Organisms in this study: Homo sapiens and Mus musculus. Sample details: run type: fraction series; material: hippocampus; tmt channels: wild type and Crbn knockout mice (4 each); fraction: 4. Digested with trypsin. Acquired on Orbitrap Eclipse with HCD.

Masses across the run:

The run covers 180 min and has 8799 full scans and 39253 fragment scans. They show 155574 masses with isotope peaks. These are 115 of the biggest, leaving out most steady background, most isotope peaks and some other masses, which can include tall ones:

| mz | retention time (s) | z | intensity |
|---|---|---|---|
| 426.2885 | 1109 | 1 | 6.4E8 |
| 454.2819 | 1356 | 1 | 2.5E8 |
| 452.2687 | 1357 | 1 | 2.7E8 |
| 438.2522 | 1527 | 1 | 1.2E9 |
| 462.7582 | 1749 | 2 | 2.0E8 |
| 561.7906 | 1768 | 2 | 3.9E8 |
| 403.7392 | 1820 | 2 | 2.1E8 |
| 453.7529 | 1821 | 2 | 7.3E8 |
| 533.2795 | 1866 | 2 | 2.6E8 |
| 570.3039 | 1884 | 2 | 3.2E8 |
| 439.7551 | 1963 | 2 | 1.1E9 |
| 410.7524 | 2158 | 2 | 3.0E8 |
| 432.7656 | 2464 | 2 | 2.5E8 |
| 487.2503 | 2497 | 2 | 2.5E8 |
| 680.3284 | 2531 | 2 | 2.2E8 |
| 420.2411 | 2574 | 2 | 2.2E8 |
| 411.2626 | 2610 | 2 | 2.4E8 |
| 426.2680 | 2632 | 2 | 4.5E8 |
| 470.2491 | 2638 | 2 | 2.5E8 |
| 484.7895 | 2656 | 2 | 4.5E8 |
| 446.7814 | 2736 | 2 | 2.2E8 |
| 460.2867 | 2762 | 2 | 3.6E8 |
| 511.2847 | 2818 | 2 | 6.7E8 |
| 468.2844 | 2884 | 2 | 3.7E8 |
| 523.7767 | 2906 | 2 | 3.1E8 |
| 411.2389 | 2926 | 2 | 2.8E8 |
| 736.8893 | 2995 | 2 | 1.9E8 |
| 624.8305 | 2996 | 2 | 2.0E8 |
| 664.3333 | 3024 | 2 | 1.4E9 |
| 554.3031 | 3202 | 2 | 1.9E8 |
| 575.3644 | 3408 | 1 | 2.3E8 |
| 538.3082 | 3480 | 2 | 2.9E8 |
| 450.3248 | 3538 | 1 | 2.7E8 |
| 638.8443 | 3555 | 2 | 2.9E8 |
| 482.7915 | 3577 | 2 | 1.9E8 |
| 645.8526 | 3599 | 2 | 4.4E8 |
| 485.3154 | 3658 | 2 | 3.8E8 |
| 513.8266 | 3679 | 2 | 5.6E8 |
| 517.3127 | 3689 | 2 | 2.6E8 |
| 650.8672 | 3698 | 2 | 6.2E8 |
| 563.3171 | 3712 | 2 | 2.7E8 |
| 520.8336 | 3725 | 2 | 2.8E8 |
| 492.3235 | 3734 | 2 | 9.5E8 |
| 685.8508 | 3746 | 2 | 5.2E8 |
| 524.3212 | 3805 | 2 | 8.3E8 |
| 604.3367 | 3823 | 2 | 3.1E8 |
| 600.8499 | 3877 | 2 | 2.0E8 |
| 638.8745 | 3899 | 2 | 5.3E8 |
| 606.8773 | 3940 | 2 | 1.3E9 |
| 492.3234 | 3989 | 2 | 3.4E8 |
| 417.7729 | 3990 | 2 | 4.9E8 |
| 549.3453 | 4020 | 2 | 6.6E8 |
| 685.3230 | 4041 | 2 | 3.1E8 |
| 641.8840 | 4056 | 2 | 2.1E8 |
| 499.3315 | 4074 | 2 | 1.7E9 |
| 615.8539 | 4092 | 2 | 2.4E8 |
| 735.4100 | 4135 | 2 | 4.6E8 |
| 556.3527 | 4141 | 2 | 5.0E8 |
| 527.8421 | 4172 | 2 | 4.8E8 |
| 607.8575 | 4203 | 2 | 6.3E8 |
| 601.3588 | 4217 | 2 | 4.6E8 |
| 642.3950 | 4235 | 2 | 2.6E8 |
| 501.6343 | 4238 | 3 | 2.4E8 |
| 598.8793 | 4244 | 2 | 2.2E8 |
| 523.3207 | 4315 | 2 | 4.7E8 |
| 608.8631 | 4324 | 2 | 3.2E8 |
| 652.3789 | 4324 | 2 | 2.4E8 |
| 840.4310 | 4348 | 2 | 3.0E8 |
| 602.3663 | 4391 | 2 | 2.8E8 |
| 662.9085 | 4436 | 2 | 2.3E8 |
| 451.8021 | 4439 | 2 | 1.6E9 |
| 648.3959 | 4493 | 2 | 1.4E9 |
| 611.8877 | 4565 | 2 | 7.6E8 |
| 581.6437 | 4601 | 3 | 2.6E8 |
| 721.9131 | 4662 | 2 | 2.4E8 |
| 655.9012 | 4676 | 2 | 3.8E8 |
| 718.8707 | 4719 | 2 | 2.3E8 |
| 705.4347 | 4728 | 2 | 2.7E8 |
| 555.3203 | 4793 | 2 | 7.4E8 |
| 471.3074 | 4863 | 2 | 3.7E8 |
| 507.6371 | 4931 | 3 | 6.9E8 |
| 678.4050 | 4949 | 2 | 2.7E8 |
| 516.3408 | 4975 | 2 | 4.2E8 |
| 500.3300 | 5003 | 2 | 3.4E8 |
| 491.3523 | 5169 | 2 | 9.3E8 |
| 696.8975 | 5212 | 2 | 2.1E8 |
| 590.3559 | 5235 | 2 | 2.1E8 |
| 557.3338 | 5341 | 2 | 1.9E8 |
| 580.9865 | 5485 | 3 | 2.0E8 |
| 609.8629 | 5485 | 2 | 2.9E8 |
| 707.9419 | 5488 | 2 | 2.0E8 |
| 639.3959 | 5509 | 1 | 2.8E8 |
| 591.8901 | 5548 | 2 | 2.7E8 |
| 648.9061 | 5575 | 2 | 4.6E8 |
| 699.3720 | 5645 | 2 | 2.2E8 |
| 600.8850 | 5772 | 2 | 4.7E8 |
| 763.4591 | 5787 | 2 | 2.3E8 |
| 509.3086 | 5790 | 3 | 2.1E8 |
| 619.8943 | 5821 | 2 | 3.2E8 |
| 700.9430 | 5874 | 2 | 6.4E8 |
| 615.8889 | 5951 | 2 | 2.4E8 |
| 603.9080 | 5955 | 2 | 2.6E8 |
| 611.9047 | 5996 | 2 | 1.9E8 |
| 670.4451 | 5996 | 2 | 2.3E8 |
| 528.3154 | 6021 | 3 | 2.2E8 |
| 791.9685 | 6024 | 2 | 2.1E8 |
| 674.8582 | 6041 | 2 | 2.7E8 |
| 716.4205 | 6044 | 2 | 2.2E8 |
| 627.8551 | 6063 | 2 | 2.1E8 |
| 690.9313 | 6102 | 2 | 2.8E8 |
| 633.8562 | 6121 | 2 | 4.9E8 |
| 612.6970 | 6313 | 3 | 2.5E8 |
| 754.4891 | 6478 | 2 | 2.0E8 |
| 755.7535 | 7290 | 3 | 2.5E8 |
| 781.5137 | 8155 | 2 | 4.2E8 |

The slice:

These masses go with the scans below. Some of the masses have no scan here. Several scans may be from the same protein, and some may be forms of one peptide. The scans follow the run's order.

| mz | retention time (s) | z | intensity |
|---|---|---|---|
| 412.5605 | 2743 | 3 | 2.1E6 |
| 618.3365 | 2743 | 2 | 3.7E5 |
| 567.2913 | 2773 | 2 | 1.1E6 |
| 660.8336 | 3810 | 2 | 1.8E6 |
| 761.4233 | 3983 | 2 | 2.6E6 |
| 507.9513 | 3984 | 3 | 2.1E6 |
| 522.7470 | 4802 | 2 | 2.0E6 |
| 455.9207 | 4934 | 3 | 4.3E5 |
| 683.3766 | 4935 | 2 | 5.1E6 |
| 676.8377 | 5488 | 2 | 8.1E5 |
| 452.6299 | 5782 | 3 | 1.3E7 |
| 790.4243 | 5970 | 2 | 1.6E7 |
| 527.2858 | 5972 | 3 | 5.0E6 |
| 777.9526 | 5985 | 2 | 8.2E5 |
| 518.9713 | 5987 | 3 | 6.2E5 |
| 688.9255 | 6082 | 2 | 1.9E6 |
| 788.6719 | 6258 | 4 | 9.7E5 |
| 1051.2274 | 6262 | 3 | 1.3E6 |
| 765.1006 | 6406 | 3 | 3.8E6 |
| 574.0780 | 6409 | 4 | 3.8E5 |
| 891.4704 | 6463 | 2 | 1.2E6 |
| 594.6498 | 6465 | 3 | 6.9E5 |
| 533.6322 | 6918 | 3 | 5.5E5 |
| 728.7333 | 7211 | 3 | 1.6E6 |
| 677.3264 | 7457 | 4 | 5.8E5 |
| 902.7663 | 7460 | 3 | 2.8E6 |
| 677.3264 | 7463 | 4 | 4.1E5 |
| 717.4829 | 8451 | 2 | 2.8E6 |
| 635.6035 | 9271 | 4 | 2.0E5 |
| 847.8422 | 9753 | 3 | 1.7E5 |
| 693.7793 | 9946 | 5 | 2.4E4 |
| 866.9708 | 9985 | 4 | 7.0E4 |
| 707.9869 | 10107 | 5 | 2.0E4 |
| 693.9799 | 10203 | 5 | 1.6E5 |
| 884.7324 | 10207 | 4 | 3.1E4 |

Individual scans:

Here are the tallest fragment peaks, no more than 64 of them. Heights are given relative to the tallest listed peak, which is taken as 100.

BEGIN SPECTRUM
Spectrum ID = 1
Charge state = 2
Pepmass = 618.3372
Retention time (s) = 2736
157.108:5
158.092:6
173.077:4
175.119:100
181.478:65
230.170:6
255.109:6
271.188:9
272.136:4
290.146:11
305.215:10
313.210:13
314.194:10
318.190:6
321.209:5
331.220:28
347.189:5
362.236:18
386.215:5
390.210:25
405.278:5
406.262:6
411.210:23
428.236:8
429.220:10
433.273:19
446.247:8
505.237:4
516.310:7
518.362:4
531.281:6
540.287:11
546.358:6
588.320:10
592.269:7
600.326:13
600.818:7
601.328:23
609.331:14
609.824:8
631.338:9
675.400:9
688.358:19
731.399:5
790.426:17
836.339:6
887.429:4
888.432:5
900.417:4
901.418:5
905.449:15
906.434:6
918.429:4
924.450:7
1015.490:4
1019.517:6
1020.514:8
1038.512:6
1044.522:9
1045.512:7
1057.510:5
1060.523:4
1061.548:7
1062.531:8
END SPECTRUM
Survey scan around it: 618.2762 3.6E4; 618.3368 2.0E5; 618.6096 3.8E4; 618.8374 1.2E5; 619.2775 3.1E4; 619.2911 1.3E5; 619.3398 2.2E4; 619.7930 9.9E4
Top candidate: [+304.2071]-QLEDDRR, 98%
Fragment ions:
y1+: 175.119
y2+: 331.220
y3+: 446.247
b1+: 433.273
b2+: 546.358
b3+: 675.400
b4+: 790.426
b5+: 905.449
b6+: 1061.548
b6++: 531.281
y1-H2O+: 157.108
y1-NH3+: 158.092
y2-H2O+: 313.210
y2-NH3+: 314.194
y3-H2O+: 428.236
y3-NH3+: 429.220
y4-H2O++: 272.136
b5-NH3+: 888.432
b6-NH3+: 1044.522
a1+: 405.278
a2+: 518.362
precursor-H2O++: 609.331
precursor-NH3++: 609.824
intact tag: 305.215

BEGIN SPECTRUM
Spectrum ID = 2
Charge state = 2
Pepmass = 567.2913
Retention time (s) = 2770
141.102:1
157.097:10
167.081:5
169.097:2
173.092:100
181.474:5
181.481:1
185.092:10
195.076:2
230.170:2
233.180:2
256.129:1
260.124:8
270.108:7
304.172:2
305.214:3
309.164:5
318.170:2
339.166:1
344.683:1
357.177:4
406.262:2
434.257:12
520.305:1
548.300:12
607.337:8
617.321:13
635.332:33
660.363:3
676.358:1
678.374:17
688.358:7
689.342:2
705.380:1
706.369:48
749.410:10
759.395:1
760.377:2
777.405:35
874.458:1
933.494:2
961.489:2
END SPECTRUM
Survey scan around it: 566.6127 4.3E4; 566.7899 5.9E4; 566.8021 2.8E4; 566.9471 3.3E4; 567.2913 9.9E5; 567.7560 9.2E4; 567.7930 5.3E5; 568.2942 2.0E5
Top candidate: [+304.2071]-ENSAAPSPG, 99%
Fragment ions:
y2+: 173.092
y3+: 260.124
y4+: 357.177
b1+: 434.257
b2+: 548.300
b3+: 635.332
b4+: 706.369
b5+: 777.405
b6+: 874.458
b7+: 961.489
y4-H2O+: 339.166
b3-H2O+: 617.321
b4-H2O+: 688.358
b4-NH3+: 689.342
b5-H2O+: 759.395
b5-NH3+: 760.377
a1+: 406.262
a2+: 520.305
a3+: 607.337
a4+: 678.374
a5+: 749.410
a7+: 933.494
int AP-CO: 141.102
int PS-CO: 157.097
int PS-H2O: 167.081
int AP: 169.097
int PS: 185.092
int APS: 256.129
intact tag: 305.214

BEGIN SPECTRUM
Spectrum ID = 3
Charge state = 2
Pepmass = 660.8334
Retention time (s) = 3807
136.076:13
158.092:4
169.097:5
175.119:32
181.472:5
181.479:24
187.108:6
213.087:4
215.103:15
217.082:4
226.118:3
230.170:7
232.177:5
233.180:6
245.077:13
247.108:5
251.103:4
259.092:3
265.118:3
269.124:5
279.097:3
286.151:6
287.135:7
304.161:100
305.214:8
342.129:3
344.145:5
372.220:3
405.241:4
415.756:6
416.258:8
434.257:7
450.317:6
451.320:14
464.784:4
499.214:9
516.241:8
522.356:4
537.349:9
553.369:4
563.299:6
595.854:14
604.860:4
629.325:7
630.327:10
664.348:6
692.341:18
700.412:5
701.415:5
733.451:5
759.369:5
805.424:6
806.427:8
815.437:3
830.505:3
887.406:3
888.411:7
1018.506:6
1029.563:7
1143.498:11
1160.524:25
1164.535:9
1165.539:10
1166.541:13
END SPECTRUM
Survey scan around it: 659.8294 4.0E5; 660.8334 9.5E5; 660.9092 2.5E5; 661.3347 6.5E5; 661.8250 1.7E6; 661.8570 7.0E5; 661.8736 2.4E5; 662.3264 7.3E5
Top candidate: [+304.2071]-EEELPDER, 99%
Fragment ions:
y1+: 175.119
y2+: 304.161
y4+: 516.241
y5+: 629.325
y7+: 887.406
b1+: 434.257
b2+: 563.299
b3+: 692.341
b4+: 805.424
y1-NH3+: 158.092
y2-H2O+: 286.151
y2-NH3+: 287.135
y4-NH3+: 499.214
a3+: 664.348
int PDE: 342.129
intact tag: 305.214

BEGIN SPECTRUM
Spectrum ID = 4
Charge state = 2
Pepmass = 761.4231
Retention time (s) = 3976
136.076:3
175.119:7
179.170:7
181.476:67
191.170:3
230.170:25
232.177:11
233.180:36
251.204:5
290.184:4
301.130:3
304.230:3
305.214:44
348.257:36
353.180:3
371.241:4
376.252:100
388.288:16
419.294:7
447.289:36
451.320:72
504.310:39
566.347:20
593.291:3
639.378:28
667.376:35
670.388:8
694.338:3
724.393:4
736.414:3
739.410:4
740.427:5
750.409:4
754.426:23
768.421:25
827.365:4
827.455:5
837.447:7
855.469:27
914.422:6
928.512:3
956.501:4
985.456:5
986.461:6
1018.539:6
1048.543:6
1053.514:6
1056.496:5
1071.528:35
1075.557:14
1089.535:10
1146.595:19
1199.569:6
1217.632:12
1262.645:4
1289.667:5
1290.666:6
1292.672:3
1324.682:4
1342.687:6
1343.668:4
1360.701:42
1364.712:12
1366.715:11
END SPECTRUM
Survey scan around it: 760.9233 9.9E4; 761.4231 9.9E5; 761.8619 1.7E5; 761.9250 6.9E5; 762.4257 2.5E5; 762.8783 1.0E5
Top candidate: [+304.2071]-AAGYTSTDK[+304.2071], 99%
Fragment ions:
y1+: 451.320
y2+: 566.347
y4+: 754.426
y6+: 1018.539
y7+: 1075.557
y8+: 1146.595
b1+: 376.252
b2+: 447.289
b3+: 504.310
b4+: 667.376
b5+: 768.421
b7+: 956.501
b8+: 1071.528
y4-H2O+: 736.414
b5-H2O+: 750.409
b6-H2O+: 837.447
b8-H2O+: 1053.514
a1+: 348.257
a2+: 419.294
a4+: 639.378
a5+: 740.427
a7+: 928.512
imm Y: 136.076
intact tag: 305.214

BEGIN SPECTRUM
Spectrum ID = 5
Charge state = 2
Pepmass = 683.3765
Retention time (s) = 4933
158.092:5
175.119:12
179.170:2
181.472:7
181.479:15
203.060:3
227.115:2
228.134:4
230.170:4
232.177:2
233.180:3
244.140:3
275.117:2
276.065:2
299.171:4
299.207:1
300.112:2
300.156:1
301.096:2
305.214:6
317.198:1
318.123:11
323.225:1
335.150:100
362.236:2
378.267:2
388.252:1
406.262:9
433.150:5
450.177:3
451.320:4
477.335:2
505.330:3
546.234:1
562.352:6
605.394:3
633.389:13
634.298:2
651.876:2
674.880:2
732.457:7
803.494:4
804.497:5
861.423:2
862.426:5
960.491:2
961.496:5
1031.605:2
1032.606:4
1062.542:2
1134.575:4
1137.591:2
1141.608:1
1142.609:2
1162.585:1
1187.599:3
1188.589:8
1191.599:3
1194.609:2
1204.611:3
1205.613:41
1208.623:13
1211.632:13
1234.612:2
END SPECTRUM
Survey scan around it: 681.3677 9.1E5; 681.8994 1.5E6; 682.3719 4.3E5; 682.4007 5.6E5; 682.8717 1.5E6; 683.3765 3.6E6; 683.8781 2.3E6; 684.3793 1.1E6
Top candidate: [+304.2071]-TVGAVALDC[+57.0215]R, 99%
Fragment ions:
y1+: 175.119
y2+: 335.150
y3+: 450.177
y5+: 634.298
y8+: 861.423
y9+: 960.491
b1+: 406.262
b2+: 505.330
b3+: 562.352
b4+: 633.389
b5+: 732.457
b6+: 803.494
b8+: 1031.605
y1-NH3+: 158.092
y2-NH3+: 318.123
y3-NH3+: 433.150
y4-NH3+: 546.234
a1+: 378.267
a2+: 477.335
a4+: 605.394
int VGA: 228.134
int DC[+57.0215]: 276.065
int GAVA: 299.171
int ALD: 300.156
intact tag: 305.214

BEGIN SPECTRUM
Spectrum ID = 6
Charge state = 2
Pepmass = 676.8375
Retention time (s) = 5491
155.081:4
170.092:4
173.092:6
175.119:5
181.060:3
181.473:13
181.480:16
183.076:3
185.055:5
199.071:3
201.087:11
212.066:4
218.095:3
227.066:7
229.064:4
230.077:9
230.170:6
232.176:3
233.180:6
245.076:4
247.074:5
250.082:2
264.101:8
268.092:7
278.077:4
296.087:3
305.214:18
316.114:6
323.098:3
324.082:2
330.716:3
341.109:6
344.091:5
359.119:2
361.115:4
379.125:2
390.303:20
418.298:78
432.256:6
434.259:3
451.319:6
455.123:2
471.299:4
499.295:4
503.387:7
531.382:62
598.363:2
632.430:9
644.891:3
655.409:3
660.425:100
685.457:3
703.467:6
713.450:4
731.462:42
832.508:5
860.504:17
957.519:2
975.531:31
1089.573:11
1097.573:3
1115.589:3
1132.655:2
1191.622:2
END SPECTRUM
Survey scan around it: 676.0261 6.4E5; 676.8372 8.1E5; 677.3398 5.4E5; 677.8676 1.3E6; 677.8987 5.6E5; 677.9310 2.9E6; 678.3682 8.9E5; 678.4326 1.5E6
Top candidate: [+304.2071]-LIEAEDNMN, 99%
Fragment ions:
y2+: 264.101
b1+: 418.298
b2+: 531.382
b3+: 660.425
b4+: 731.462
b5+: 860.504
b6+: 975.531
b7+: 1089.573
y2-NH3+: 247.074
y3-NH3+: 361.115
b4-H2O+: 713.450
b6-H2O+: 957.519
a1+: 390.303
a2+: 503.387
a3+: 632.430
a4+: 703.467
a5+: 832.508
int EA-CO: 173.092
int EA-H2O: 183.076
int EA: 201.087
int ED-H2O: 227.066
int DN: 230.077
int ED: 245.076
int AED: 316.114
int EDN-H2O: 341.109
int EDN: 359.119
intact tag: 305.214

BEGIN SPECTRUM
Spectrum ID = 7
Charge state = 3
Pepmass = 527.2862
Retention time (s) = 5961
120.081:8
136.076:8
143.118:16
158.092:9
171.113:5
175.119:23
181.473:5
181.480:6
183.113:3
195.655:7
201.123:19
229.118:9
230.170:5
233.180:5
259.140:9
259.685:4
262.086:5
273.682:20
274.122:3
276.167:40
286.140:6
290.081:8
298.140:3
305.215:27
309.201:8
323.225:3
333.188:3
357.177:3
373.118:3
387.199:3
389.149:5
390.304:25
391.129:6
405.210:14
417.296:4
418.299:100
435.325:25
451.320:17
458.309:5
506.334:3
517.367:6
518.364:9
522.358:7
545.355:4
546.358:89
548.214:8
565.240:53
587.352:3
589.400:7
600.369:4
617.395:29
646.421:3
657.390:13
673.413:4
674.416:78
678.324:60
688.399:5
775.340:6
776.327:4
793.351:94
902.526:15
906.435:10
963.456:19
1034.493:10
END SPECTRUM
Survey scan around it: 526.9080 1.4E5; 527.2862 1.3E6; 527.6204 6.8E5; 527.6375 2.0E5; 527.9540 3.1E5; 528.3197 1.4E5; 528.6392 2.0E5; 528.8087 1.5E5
Top candidate: [+304.2071]-LQAGIDLC[+57.0215]ETR, 99%
Fragment ions:
y1+: 175.119
y2+: 276.167
y3+: 405.210
y4+: 565.240
y5+: 678.324
y6+: 793.351
y7+: 906.435
y8+: 963.456
y9+: 1034.493
b1+: 418.299
b2+: 546.358
b3+: 617.395
b4+: 674.416
b6+: 902.526
y1-NH3+: 158.092
y2-NH3+: 259.140
y3-H2O+: 387.199
y4-NH3+: 548.214
y4-H2O++: 274.122
y6-H2O+: 775.340
y6-NH3+: 776.327
b3-NH3+: 600.369
b4-NH3+: 657.390
a1+: 390.304
a2+: 518.364
a3+: 589.400
a4+: 646.421
int GI-CO: 143.118
int GI: 171.113
int ID-CO: 201.123
int ID: 229.118
int C[+57.0215]E-CO: 262.086
int GID: 286.140
int C[+57.0215]E: 290.081
int AGID: 357.177
int C[+57.0215]ET-H2O: 373.118
int DLC[+57.0215]: 389.149
int C[+57.0215]ET: 391.129
intact tag: 305.215

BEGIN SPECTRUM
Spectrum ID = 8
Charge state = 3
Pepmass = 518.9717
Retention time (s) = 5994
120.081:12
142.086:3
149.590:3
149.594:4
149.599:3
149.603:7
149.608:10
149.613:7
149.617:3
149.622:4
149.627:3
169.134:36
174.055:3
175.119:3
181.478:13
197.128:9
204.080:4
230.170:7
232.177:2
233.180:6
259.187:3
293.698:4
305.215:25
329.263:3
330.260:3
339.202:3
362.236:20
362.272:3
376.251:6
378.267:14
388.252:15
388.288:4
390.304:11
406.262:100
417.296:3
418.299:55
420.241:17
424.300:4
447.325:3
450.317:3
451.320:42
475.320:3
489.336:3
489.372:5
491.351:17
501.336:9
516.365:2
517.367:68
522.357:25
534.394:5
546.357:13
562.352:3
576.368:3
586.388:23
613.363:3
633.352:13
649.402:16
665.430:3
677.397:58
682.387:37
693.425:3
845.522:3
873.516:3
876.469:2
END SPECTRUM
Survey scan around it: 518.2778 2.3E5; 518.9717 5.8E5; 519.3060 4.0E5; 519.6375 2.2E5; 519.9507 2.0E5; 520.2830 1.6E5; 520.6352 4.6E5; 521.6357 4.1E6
Top candidate: [+304.2071]-LVC[+57.0215]PVC[+57.0215]AK[+304.2071], 99%
Fragment ions:
y1+: 451.320
y2+: 522.357
y3+: 682.387
b1+: 418.299
b2+: 517.367
b3+: 677.397
b5+: 873.516
a1+: 390.304
a2+: 489.372
a3+: 649.402
a5+: 845.522
intact tag: 305.215

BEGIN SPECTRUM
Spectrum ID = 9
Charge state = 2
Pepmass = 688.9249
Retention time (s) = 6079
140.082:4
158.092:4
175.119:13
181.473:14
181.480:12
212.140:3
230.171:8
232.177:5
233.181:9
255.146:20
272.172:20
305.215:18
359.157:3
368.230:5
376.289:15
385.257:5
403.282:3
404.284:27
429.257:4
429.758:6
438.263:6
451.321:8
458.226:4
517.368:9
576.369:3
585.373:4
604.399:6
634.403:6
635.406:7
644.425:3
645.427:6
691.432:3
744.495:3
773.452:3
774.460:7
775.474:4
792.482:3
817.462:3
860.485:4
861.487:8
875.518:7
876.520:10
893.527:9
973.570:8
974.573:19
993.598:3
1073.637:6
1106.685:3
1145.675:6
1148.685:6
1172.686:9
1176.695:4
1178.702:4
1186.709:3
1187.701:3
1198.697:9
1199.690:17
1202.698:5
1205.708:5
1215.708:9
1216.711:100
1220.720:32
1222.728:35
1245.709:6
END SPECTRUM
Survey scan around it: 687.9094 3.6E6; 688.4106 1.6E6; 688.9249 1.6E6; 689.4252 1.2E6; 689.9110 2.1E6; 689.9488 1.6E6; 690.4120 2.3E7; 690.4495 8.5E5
Top candidate: [+304.2071]-VLSSTTVLPR, 99%
Fragment ions:
y1+: 175.119
y2+: 272.172
y3+: 385.257
y5+: 585.373
y7+: 773.452
y8+: 860.485
y9+: 973.570
b1+: 404.284
b2+: 517.368
b3+: 604.399
b4+: 691.432
b5+: 792.482
b6+: 893.527
y1-NH3+: 158.092
y2-NH3+: 255.146
y3-NH3+: 368.230
b6-H2O+: 875.518
a1+: 376.289
intact tag: 305.215

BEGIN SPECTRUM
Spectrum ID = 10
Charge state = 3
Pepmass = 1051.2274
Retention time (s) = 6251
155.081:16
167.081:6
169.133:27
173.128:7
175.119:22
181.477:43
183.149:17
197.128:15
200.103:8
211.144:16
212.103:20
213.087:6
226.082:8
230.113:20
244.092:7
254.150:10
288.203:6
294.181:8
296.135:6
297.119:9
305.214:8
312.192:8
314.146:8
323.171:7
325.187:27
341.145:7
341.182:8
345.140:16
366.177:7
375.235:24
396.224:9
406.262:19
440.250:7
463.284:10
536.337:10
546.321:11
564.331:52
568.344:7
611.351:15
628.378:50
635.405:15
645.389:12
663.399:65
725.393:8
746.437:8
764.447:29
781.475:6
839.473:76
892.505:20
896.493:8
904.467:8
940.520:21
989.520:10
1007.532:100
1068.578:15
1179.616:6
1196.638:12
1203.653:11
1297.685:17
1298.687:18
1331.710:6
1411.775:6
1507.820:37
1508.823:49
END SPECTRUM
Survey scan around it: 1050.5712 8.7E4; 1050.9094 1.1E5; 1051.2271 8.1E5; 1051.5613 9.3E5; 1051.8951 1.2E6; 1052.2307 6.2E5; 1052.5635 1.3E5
Top candidate: [+304.2071]-TGTVTQDPVQANQPLTQQTPNPGVSLR, 99%
Fragment ions:
y1+: 175.119
y2+: 288.203
y3+: 375.235
y6+: 628.378
y8+: 839.473
y9+: 940.520
y10+: 1068.578
y11+: 1196.638
y12+: 1297.685
y14+: 1507.820
b1+: 406.262
b2+: 463.284
b3+: 564.331
b4+: 663.399
b5+: 764.447
b6+: 892.505
b7+: 1007.532
b9+: 1203.653
b10+: 1331.710
y6-NH3+: 611.351
y7-NH3+: 725.393
y11-NH3+: 1179.616
b3-H2O+: 546.321
b4-H2O+: 645.389
b5-H2O+: 746.437
b7-H2O+: 989.520
a3+: 536.337
a4+: 635.405
int PG: 155.081
int PV-CO: 169.133
int PL-CO: 183.149
int PV: 197.128
int QA: 200.103
int PL: 211.144
int PN: 212.103
int DP: 213.087
int TQ: 230.113
int QD: 244.092
int PGV: 254.150
int PLT-H2O: 294.181
int PLT: 312.192
int QAN: 314.146
int PVQ: 325.187
int QDP: 341.145
int PGVS: 341.182
int TQD: 345.140
int PNPG: 366.177
int PVQA: 396.224
int QPLT: 440.250
intact tag: 305.214
y12+ iso1: 1298.687
y14+ iso1: 1508.823

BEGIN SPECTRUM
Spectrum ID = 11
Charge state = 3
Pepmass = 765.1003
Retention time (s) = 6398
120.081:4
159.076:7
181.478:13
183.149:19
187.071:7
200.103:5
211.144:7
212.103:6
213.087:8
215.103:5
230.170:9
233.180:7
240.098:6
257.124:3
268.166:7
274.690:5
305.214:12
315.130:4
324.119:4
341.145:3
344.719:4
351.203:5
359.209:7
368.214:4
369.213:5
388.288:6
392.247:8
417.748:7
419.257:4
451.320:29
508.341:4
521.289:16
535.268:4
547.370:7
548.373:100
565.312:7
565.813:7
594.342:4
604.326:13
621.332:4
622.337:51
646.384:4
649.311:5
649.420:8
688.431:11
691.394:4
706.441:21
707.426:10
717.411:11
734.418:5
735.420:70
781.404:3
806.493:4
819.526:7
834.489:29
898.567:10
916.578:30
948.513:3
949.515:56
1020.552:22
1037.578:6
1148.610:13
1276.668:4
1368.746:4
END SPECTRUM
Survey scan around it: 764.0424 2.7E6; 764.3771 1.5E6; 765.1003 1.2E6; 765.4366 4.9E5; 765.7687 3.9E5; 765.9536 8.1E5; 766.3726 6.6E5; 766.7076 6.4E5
Top candidate: [+304.2071]-SETLVN[+0.9840]AQQTPLGTPK[+304.2071], 99%
Fragment ions:
y1+: 451.320
y2+: 548.373
y2++: 274.690
y3+: 649.420
y4+: 706.441
y5+: 819.526
y6+: 916.578
b1+: 392.247
b2+: 521.289
b3+: 622.337
b4+: 735.420
b5+: 834.489
b6+: 949.515
b7+: 1020.552
b8+: 1148.610
b9+: 1276.668
y4-H2O+: 688.431
y4-H2O++: 344.719
y6-H2O+: 898.567
b3-H2O+: 604.326
b4-H2O+: 717.411
a3+: 594.342
a4+: 707.426
a5+: 806.493
int GT: 159.076
int PL-CO: 183.149
int N[+0.9840]A: 187.071
int AQ: 200.103
int PL: 211.144
int VN[+0.9840]: 215.103
int QQ: 257.124
int PLG: 268.166
int N[+0.9840]AQ: 315.130
int TPLG: 369.213
intact tag: 305.214

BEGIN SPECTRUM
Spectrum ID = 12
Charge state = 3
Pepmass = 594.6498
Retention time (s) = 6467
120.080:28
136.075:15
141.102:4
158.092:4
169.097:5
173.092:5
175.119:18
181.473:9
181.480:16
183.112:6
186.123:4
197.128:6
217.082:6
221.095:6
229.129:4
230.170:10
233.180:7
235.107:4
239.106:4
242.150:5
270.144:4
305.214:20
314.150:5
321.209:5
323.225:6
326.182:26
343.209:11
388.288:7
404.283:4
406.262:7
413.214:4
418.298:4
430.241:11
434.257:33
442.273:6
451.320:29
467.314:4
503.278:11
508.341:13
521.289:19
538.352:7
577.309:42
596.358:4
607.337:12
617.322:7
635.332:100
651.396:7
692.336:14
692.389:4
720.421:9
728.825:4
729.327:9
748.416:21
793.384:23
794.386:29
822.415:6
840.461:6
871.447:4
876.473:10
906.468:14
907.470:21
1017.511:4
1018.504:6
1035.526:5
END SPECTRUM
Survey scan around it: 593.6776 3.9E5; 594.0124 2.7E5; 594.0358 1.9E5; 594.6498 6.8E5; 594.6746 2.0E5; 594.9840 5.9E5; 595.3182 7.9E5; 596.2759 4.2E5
Top candidate: [+304.2071]-ESNLQLTDFSPAR, 99%
Fragment ions:
y1+: 175.119
y3+: 343.209
y4+: 430.241
y5+: 577.309
y6+: 692.336
y7+: 793.384
y8+: 906.468
b1+: 434.257
b2+: 521.289
b3+: 635.332
b4+: 748.416
b5+: 876.473
y1-NH3+: 158.092
y2-NH3+: 229.129
y3-NH3+: 326.182
y4-NH3+: 413.214
b2-H2O+: 503.278
b3-H2O+: 617.322
a1+: 406.262
a3+: 607.337
a4+: 720.421
int PA-CO: 141.102
int PA: 169.097
int TD: 217.082
int FS: 235.107
int LQ: 242.150
imm F: 120.080
intact tag: 305.214

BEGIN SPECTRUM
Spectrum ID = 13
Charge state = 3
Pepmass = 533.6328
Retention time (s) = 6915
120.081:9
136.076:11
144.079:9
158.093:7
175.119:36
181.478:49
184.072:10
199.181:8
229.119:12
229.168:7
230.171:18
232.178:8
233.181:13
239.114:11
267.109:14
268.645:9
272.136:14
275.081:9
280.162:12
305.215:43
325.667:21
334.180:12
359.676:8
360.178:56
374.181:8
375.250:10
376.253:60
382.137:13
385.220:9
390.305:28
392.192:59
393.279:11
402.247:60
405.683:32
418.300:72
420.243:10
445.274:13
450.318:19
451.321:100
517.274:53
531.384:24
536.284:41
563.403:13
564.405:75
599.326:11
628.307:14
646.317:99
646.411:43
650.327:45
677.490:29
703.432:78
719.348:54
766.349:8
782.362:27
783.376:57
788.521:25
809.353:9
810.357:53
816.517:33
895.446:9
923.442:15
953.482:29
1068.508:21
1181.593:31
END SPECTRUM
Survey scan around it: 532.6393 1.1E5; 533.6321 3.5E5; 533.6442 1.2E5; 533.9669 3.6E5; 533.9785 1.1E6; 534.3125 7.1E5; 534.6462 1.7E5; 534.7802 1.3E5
Top candidate: [+304.2071]-LLDGLHEDLNR, 50% / [+304.2071]-ILDGLHEDLNR, 50%
Mass alone cannot separate the I and L versions.
Fragment ions, assuming the first:
y1+: 175.119
y3+: 402.247
y4+: 517.274
y5+: 646.317
y6+: 783.376
y6++: 392.192
y8+: 953.482
y9+: 1068.508
y10+: 1181.593
b1+: 418.300
b2+: 531.384
b3+: 646.411
b4+: 703.432
b5+: 816.517
b8++: 599.326
y1-NH3+: 158.093
y2-NH3+: 272.136
y3-NH3+: 385.220
y5-H2O+: 628.307
y6-NH3+: 766.349
a1+: 390.305
a5+: 788.521
int LD: 229.119
int HE-CO: 239.114
int HE: 267.109
int HED: 382.137
intact tag: 305.215

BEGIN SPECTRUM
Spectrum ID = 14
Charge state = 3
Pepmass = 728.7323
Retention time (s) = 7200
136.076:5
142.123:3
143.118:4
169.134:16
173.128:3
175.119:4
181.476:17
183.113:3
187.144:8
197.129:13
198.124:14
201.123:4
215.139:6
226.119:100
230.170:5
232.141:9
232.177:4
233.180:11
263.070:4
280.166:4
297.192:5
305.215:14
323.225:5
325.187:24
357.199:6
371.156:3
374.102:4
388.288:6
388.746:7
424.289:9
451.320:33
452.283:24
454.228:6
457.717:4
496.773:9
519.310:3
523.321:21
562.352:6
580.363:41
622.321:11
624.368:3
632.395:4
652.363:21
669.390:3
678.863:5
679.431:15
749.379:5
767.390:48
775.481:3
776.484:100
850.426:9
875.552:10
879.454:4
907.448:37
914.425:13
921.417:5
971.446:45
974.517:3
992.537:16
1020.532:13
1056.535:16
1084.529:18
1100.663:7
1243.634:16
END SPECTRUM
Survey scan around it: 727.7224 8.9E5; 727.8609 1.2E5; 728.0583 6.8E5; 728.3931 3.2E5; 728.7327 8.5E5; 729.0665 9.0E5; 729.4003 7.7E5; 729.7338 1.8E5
Top candidate: [+304.2071]-FAEDM[+15.9949]GIPQVPVEK[+304.2071], 99%
Fragment ions:
y1+: 451.320
y2+: 580.363
y3+: 679.431
y4+: 776.484
y4++: 388.746
y5+: 875.552
y7+: 1100.663
b1+: 452.283
b2+: 523.321
b3+: 652.363
b4+: 767.390
b5+: 914.425
b6+: 971.446
b7+: 1084.529
y2-H2O+: 562.352
b4-H2O+: 749.379
b5-CH4SO+: 850.426
b6-CH4SO+: 907.448
b7-CH4SO+: 1020.532
a1+: 424.289
a3+: 624.368
a7+: 1056.535
int VP-CO: 169.134
int VP: 197.129
int PQ-CO: 198.124
int PQ: 226.119
int DM[+15.9949]: 263.070
int PQV: 325.187
intact tag: 305.215

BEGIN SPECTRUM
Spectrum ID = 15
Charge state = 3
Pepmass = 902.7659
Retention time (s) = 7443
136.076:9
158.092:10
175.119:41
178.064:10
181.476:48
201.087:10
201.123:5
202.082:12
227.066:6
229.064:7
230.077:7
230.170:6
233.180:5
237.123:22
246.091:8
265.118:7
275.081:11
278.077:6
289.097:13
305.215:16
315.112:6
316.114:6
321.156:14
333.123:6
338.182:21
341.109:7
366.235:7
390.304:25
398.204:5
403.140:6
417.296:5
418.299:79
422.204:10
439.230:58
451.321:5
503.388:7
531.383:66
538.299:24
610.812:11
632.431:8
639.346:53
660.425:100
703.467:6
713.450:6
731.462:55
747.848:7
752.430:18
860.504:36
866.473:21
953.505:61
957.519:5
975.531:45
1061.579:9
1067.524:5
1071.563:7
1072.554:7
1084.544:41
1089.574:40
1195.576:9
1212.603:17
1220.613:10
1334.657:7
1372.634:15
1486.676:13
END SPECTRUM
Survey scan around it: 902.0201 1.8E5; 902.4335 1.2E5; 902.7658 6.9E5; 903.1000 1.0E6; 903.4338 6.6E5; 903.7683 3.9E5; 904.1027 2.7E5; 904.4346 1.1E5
Against scan 6, the neutral mass is about 1353.62 Da heavier. Shared peaks include that scan's b1+, b2+, b3+, b4+, b5+, b6+ and b7+.
Top candidate: [+304.2071]-LIEAEDNMNC[+57.0215]QMSNITVTYR, 99%
Fragment ions:
y1+: 175.119
y2+: 338.182
y3+: 439.230
y4+: 538.299
y5+: 639.346
y6+: 752.430
y7+: 866.473
y8+: 953.505
y9+: 1084.544
y10+: 1212.603
y11+: 1372.634
y12+: 1486.676
b1+: 418.299
b2+: 531.383
b3+: 660.425
b4+: 731.462
b5+: 860.504
b6+: 975.531
b7+: 1089.574
b8+: 1220.613
b9+: 1334.657
y1-NH3+: 158.092
y2-NH3+: 321.156
y3-NH3+: 422.204
y9-NH3+: 1067.524
y10-NH3+: 1195.576
b4-H2O+: 713.450
b6-H2O+: 957.519
b7-H2O+: 1071.563
b7-NH3+: 1072.554
a1+: 390.304
a2+: 503.388
a3+: 632.431
a4+: 703.467
a7+: 1061.579
int EA: 201.087
int TV: 201.123
int SN: 202.082
int DN: 230.077
int TY-CO: 237.123
int NM: 246.091
int TY: 265.118
int NC[+57.0215]: 275.081
int C[+57.0215]Q: 289.097
int MSN-H2O: 315.112
int AED: 316.114
int MSN: 333.123
int NC[+57.0215]Q: 403.140
imm Y: 136.076
intact tag: 305.215

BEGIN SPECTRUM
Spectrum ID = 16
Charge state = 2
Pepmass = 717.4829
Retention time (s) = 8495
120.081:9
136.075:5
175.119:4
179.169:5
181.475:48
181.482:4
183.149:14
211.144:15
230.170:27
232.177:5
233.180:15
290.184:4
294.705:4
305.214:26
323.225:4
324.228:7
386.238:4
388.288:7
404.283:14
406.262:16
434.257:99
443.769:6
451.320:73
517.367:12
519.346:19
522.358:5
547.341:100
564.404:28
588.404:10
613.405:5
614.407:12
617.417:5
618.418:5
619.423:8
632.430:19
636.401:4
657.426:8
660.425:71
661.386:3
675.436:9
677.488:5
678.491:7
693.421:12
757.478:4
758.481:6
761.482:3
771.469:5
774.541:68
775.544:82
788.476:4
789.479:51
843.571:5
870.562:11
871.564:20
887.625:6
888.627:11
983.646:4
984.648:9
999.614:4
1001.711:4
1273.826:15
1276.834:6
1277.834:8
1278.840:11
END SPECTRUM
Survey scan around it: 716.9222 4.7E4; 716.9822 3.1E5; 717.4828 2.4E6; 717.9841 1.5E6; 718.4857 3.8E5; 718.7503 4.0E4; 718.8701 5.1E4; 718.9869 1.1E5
Top candidate: [+304.2071]-ELLPLIK[+304.2071], 80%
Fragment ions:
y1+: 451.320
y2+: 564.404
y3+: 677.488
y4+: 774.541
y5+: 887.625
b1+: 434.257
b2+: 547.341
b3+: 660.425
b4+: 757.478
b5+: 870.562
b6+: 983.646
a1+: 406.262
a2+: 519.346
a3+: 632.430
int LP-CO: 183.149
int LP: 211.144
int LLP: 324.228
intact tag: 305.214

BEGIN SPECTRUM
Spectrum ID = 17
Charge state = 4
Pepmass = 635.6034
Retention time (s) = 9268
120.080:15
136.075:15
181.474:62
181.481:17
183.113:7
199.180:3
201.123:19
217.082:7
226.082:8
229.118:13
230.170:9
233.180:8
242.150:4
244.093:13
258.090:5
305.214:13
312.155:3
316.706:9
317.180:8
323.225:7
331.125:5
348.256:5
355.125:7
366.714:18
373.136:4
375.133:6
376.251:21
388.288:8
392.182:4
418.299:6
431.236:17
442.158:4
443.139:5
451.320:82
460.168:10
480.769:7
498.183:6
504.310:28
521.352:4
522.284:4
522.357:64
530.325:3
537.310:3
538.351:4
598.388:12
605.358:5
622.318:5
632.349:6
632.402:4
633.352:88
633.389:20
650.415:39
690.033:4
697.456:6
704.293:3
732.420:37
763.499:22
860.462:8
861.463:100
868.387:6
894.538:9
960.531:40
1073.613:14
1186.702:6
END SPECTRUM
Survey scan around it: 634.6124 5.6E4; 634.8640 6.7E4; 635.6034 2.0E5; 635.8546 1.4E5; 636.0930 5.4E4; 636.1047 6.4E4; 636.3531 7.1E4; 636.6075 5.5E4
Top candidate: [+304.2071]-AQEVEVLLSENEMLQAK[+304.2071], 99%
Fragment ions:
y1+: 451.320
y2+: 522.357
y3+: 650.415
y4+: 763.499
y5+: 894.538
b1+: 376.251
b2+: 504.310
b3+: 633.352
b4+: 732.420
b5+: 861.463
b6+: 960.531
b7+: 1073.613
b8+: 1186.702
y3-H2O+: 632.402
y3-NH3+: 633.389
a1+: 348.256
a3+: 605.358
int LS-H2O: 183.113
int LS: 201.123
int SE: 217.082
int EN-H2O: 226.082
int EV: 229.118
int LQ: 242.150
int EN: 244.093
int SEN: 331.125
int ENE-H2O: 355.125
int ENE: 373.136
int NEM: 375.133
int SENE: 460.168
intact tag: 305.214

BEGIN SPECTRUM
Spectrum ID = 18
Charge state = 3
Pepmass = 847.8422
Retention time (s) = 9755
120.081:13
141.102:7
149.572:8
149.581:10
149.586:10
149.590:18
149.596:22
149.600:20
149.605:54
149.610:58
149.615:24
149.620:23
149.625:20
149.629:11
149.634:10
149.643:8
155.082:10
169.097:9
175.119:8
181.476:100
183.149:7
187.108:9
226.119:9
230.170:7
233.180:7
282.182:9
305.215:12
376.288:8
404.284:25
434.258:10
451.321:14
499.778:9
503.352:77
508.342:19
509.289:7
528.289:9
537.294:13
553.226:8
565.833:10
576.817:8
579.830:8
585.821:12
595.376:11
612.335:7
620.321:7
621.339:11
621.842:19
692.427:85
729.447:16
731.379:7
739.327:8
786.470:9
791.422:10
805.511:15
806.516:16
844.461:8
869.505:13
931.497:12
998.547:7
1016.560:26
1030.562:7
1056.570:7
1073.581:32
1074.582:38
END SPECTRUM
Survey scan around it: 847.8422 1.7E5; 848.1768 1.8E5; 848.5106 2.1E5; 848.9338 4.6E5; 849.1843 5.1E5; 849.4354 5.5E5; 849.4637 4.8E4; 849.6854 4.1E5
Top candidate: [+304.2071]-VVPEGTEGPALLGLVLPSGK[+304.2071], 99%
Fragment ions:
y1+: 451.321
y2+: 508.342
y3+: 595.376
y4+: 692.427
y5+: 805.511
b1+: 404.284
b2+: 503.352
b4+: 729.447
b5+: 786.470
b7+: 1016.560
b8+: 1073.581
b6-H2O+: 869.505
b7-H2O+: 998.547
a1+: 376.288
int GPA: 226.119
int PAL: 282.182
intact tag: 305.215
b8+ iso1: 1074.582

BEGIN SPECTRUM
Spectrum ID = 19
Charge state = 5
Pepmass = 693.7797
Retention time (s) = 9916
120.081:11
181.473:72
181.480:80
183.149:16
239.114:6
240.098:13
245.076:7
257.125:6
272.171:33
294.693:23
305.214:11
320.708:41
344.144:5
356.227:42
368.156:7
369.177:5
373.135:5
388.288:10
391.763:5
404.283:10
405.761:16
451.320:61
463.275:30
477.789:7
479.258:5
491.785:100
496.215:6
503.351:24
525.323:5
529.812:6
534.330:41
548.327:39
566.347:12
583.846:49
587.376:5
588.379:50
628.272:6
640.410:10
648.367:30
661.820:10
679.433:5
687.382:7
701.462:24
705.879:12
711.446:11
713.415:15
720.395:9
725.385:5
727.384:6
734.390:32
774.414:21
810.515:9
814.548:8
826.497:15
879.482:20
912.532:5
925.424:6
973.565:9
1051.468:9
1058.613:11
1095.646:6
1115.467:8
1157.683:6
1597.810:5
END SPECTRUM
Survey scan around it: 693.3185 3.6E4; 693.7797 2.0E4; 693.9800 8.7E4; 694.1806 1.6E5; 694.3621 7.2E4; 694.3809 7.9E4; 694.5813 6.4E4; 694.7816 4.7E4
Top candidate: [+304.2071]-VVHAVDGIAENGIQPLSSSEVDELIHK[+304.2071], 90%
Fragment ions:
y1+: 451.320
y2+: 588.379
y2++: 294.693
y3+: 701.462
y4+: 814.548
y6+: 1058.613
y6++: 529.812
y7+: 1157.683
y9++: 687.382
y11++: 774.414
y13++: 879.482
b1+: 404.283
b2+: 503.351
b3+: 640.410
b3++: 320.708
b4+: 711.446
b4++: 356.227
b5+: 810.515
b5++: 405.761
b6++: 463.275
b7++: 491.785
b8+: 1095.646
b8++: 548.327
b9++: 583.846
b10++: 648.367
b12-NH3++: 725.385
int DE: 245.076
int EVD: 344.144
intact tag: 305.214

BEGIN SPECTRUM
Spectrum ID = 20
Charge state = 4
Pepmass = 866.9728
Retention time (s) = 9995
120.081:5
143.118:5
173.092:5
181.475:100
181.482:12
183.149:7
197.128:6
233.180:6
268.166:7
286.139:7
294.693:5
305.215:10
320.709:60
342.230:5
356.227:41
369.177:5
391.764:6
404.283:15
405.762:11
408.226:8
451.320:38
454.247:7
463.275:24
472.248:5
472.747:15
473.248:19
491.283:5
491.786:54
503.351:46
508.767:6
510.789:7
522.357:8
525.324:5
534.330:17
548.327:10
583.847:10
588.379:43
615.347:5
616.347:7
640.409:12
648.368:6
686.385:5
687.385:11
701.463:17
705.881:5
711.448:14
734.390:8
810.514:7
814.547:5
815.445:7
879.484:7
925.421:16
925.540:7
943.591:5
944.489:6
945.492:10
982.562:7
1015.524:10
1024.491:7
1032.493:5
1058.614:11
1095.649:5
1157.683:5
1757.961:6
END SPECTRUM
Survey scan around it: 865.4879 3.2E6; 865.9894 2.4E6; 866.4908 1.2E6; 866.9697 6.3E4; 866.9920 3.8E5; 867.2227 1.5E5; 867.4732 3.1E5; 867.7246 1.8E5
Same neutral mass as scan 19, in a different charge state. The peaks in common include scan 19's y2+, y2++, y3+, y4+, y6+, y7+, y9++ and y13++.
Top candidate: [+304.2071]-VVHAVDGIAENGIQPLSSSEVDELIHK[+304.2071], 99%
Fragment ions:
y1+: 451.320
y2+: 588.379
y2++: 294.693
y3+: 701.463
y4+: 814.547
y5+: 943.591
y6+: 1058.614
y7+: 1157.683
y9++: 687.385
y13+: 1757.961
y13++: 879.484
b1+: 404.283
b2+: 503.351
b3+: 640.409
b3++: 320.709
b4+: 711.448
b4++: 356.227
b5+: 810.514
b5++: 405.762
b6+: 925.540
b6++: 463.275
b7+: 982.562
b7++: 491.786
b8+: 1095.649
b8++: 548.327
b9++: 583.847
b10++: 648.368
int AVD: 286.139
intact tag: 305.215

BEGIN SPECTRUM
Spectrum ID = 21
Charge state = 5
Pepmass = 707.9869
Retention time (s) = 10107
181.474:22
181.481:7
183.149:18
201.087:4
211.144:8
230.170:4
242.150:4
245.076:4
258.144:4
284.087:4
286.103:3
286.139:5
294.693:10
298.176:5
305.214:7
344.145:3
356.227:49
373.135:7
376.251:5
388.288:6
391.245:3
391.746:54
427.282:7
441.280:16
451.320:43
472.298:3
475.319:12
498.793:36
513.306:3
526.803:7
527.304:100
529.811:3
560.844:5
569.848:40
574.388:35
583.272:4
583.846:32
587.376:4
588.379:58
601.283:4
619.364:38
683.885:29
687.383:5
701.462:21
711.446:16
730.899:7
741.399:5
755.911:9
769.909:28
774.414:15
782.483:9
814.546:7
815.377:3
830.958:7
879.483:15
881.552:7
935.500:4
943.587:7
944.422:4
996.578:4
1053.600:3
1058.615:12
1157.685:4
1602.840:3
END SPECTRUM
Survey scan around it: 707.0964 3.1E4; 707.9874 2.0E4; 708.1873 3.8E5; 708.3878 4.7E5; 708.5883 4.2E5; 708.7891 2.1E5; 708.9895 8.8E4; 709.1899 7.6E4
Against scan 19, the neutral mass is about 71.04 Da heavier. Recurring here: that scan's y3+, y4+, y6+, y6++, y7+, y9++, y11++ and y13++. Moved by the same mass, divided by the ion's charge: that scan's b1+ to 475.319 (b2+ here), b2+ to 574.388 (b3+ here), b3+ to 711.446 (b4+ here), b3++ to 356.227 (b4++ here), b4+ to 782.483 (b5+ here).
Top candidate: [+304.2071]-AVVHAVDGIAENGIQPLSSSEVDELIHK[+304.2071], 90%
Fragment ions:
y1+: 451.320
y2+: 588.379
y2++: 294.693
y3+: 701.462
y4+: 814.546
y5+: 943.587
y5++: 472.298
y6+: 1058.615
y6++: 529.811
y7+: 1157.685
y9++: 687.383
y10++: 730.899
y11++: 774.414
y12++: 830.958
y13++: 879.483
b1+: 376.251
b2+: 475.319
b3+: 574.388
b4+: 711.446
b4++: 356.227
b5+: 782.483
b5++: 391.746
b6+: 881.552
b6++: 441.280
b7+: 996.578
b7++: 498.793
b8+: 1053.600
b8++: 527.304
b9++: 583.846
b10++: 619.364
b11++: 683.885
int PL-CO: 183.149
int AE: 201.087
int PL: 211.144
int IQ: 242.150
int DE: 245.076
int AVD: 286.139
int PLS: 298.176
int EVD: 344.145
int PLSSSE: 601.283
intact tag: 305.214

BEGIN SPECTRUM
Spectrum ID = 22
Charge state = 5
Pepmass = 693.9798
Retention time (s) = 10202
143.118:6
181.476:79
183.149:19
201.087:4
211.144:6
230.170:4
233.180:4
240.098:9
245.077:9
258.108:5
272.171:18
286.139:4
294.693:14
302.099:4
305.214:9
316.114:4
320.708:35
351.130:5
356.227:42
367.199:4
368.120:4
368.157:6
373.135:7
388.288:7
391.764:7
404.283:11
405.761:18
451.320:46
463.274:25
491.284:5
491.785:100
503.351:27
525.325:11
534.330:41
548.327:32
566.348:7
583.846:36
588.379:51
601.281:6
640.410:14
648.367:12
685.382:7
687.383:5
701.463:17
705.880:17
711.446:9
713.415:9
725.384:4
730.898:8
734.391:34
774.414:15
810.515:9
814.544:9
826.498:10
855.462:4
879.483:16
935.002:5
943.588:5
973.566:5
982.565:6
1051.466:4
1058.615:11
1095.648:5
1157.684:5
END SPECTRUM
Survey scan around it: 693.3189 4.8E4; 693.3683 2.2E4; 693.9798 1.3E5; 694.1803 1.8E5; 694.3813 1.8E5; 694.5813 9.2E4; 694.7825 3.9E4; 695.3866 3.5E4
Against scan 19, the neutral mass is about 1.00 Da heavier. The peaks in common include that scan's y2++, y3+, y4+, y6+, y7+, y9++, y11++ and y13++.
Top candidate: [+304.2071]-VVHAVDGIAEN[+0.9840]GIQPLSSSEVDELIHK[+304.2071], 90%
Fragment ions:
y1+: 451.320
y2+: 588.379
y2++: 294.693
y3+: 701.463
y4+: 814.544
y5+: 943.588
y6+: 1058.615
y7+: 1157.684
y9++: 687.383
y10++: 730.898
y11++: 774.414
y13++: 879.483
b1+: 404.283
b2+: 503.351
b3+: 640.410
b3++: 320.708
b4+: 711.446
b4++: 356.227
b5+: 810.515
b5++: 405.761
b6++: 463.274
b7+: 982.565
b7++: 491.785
b8+: 1095.648
b8++: 548.327
b9++: 583.846
b10++: 648.367
b11++: 705.880
b12++: 734.391
y14-NH3++: 935.002
b12-H2O++: 725.384
int PL-CO: 183.149
int AE: 201.087
int PL: 211.144
int EN[+0.9840]: 245.077
int AVD: 286.139
int EN[+0.9840]G: 302.099
int AEN[+0.9840]: 316.114
int AEN[+0.9840]G: 373.135
int PLSSSE: 601.281
intact tag: 305.214

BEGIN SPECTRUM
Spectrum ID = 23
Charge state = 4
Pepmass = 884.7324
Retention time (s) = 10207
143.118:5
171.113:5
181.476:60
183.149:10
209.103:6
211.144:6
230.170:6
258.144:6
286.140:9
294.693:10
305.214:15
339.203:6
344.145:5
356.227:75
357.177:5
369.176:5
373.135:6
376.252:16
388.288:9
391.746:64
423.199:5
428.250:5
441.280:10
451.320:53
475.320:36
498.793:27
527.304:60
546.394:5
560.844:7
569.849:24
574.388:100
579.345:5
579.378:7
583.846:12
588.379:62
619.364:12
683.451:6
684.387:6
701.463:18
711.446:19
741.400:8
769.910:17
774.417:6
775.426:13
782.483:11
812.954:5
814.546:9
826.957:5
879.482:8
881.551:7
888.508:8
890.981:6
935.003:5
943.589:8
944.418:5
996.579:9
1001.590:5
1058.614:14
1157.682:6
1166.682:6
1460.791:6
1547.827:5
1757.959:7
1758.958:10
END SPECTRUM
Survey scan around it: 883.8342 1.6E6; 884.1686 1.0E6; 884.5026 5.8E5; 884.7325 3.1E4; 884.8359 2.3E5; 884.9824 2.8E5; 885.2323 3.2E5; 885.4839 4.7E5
Same neutral mass as scan 21, at another charge, but 2 min later. Shared peaks include scan 21's y2++, y3+, y4+, y5+, y6+, y7+, y11++ and y13++.
Top candidate: [+304.2071]-AVVHAVDGIAENGIQPLSSSEVDELIHK[+304.2071], 99%
Fragment ions:
y1+: 451.320
y2+: 588.379
y2++: 294.693
y3+: 701.463
y4+: 814.546
y5+: 943.589
y6+: 1058.614
y7+: 1157.682
y7++: 579.345
y10+: 1460.791
y11+: 1547.827
y11++: 774.417
y13+: 1757.959
y13++: 879.482
b1+: 376.252
b2+: 475.320
b3+: 574.388
b4+: 711.446
b4++: 356.227
b5+: 782.483
b5++: 391.746
b6+: 881.551
b6++: 441.280
b7+: 996.579
b7++: 498.793
b8++: 527.304
b9+: 1166.682
b9++: 583.846
b10++: 619.364
y3-H2O+: 683.451
y14-NH3++: 935.003
a3+: 546.394
int AV-CO: 143.118
int AV: 171.113
int PL-CO: 183.149
int HA: 209.103
int PL: 211.144
int AVD: 286.140
int IQP: 339.203
int EVD: 344.145
int DGIA: 357.177
int HAVD: 423.199
intact tag: 305.214
y13+ iso1: 1758.958

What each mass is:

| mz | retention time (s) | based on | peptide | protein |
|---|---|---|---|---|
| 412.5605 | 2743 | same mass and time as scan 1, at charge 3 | [+304.2071]-QLEDDRR | Palm |
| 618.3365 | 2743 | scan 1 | [+304.2071]-QLEDDRR | Palm |
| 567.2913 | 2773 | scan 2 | [+304.2071]-ENSAAPSPG | Palm |
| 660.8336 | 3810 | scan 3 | [+304.2071]-EEELPDER | Ddhd1 |
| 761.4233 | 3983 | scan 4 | [+304.2071]-AAGYTSTDK[+304.2071] | Epb41l1 |
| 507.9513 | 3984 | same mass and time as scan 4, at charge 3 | [+304.2071]-AAGYTSTDK[+304.2071] | Epb41l1 |
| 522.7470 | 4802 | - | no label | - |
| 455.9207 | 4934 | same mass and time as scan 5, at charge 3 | [+304.2071]-TVGAVALDC[+57.0215]R | Asrgl1 |
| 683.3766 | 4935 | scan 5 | [+304.2071]-TVGAVALDC[+57.0215]R | Asrgl1 |
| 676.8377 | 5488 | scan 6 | [+304.2071]-LIEAEDNMN | Snrpd3 |
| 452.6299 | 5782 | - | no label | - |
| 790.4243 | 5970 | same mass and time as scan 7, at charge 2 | [+304.2071]-LQAGIDLC[+57.0215]ETR | Asrgl1 |
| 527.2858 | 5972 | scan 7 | [+304.2071]-LQAGIDLC[+57.0215]ETR | Asrgl1 |
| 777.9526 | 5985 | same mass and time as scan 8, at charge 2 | [+304.2071]-LVC[+57.0215]PVC[+57.0215]AK[+304.2071] | Usp19 |
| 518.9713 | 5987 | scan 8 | [+304.2071]-LVC[+57.0215]PVC[+57.0215]AK[+304.2071] | Usp19 |
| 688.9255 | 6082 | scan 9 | [+304.2071]-VLSSTTVLPR | Palm |
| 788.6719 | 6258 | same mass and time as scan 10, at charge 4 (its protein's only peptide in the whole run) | [+304.2071]-TGTVTQDPVQANQPLTQQTPNPGVSLR | Katnb1 (rests on one peptide) |
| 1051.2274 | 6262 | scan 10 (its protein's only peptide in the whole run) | [+304.2071]-TGTVTQDPVQANQPLTQQTPNPGVSLR | Katnb1 (rests on one peptide) |
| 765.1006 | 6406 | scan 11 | [+304.2071]-SETLVN[+0.9840]AQQTPLGTPK[+304.2071] | Palm |
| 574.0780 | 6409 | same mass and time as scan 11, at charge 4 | [+304.2071]-SETLVN[+0.9840]AQQTPLGTPK[+304.2071] | Palm |
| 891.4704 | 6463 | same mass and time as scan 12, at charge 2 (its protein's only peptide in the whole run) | [+304.2071]-ESNLQLTDFSPAR | Actmap (rests on one peptide) |
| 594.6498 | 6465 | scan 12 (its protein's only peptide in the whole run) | [+304.2071]-ESNLQLTDFSPAR | Actmap (rests on one peptide) |
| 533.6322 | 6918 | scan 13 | [+304.2071]-LLDGLHEDLNR (I or L uncertain) | Usp19 (or a close relative) |
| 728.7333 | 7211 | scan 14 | [+304.2071]-FAEDM[+15.9949]GIPQVPVEK[+304.2071] | Asrgl1 |
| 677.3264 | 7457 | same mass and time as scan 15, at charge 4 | [+304.2071]-LIEAEDNMNC[+57.0215]QMSNITVTYR | Snrpd3 |
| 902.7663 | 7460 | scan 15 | [+304.2071]-LIEAEDNMNC[+57.0215]QMSNITVTYR | Snrpd3 |
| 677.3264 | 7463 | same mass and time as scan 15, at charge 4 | [+304.2071]-LIEAEDNMNC[+57.0215]QMSNITVTYR | Snrpd3 |
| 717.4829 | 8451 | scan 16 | [+304.2071]-ELLPLIK[+304.2071] (uncertain) | - |
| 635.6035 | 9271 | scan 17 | [+304.2071]-AQEVEVLLSENEMLQAK[+304.2071] | Gripap1 |
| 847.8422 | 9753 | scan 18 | [+304.2071]-VVPEGTEGPALLGLVLPSGK[+304.2071] | Epb41l1 |
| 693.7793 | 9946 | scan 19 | [+304.2071]-VVHAVDGIAENGIQPLSSSEVDELIHK[+304.2071] | Palm |
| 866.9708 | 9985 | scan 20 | [+304.2071]-VVHAVDGIAENGIQPLSSSEVDELIHK[+304.2071] | Palm |
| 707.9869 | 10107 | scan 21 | [+304.2071]-AVVHAVDGIAENGIQPLSSSEVDELIHK[+304.2071] | a variant or close relative of Palm |
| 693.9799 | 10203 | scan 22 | [+304.2071]-VVHAVDGIAEN[+0.9840]GIQPLSSSEVDELIHK[+304.2071] | Palm |
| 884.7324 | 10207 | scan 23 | [+304.2071]-AVVHAVDGIAENGIQPLSSSEVDELIHK[+304.2071] | a variant or close relative of Palm |

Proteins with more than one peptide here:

- Scans 1, 2, 9, 11, 19, 20, 21, 22 and 23: 6 peptides of Paralemmin-1 (Palm, Q9Z0P4) or of its close relatives.
- Scans 4 and 18: 2 peptides of Erythrocyte membrane protein band 4.1 like 1 (Epb41l1, E9PV14). These scans cover residues 659-667 and 1045-1064 of its 1556 residues.
- Scans 5, 7 and 14: 3 peptides of Isoaspartyl peptidase/L-asparaginase (Asrgl1, Q8C0M9). These scans cover residues 142-155, 185-194 and 310-320 of its 326 residues.
- Scans 6 and 15: 2 peptides of Small nuclear ribonucleoprotein Sm D3 (Snrpd3, P62320). These scans cover residues 32-51 of its 126 residues.
- Scans 8 and 13: 2 peptides of Ubiquitin carboxyl-terminal hydrolase 19 (Usp19, Q3UJD6). These scans cover residues 638-648 and 696-703 of its 1360 residues. 1 of the peptides could also come from a close relative.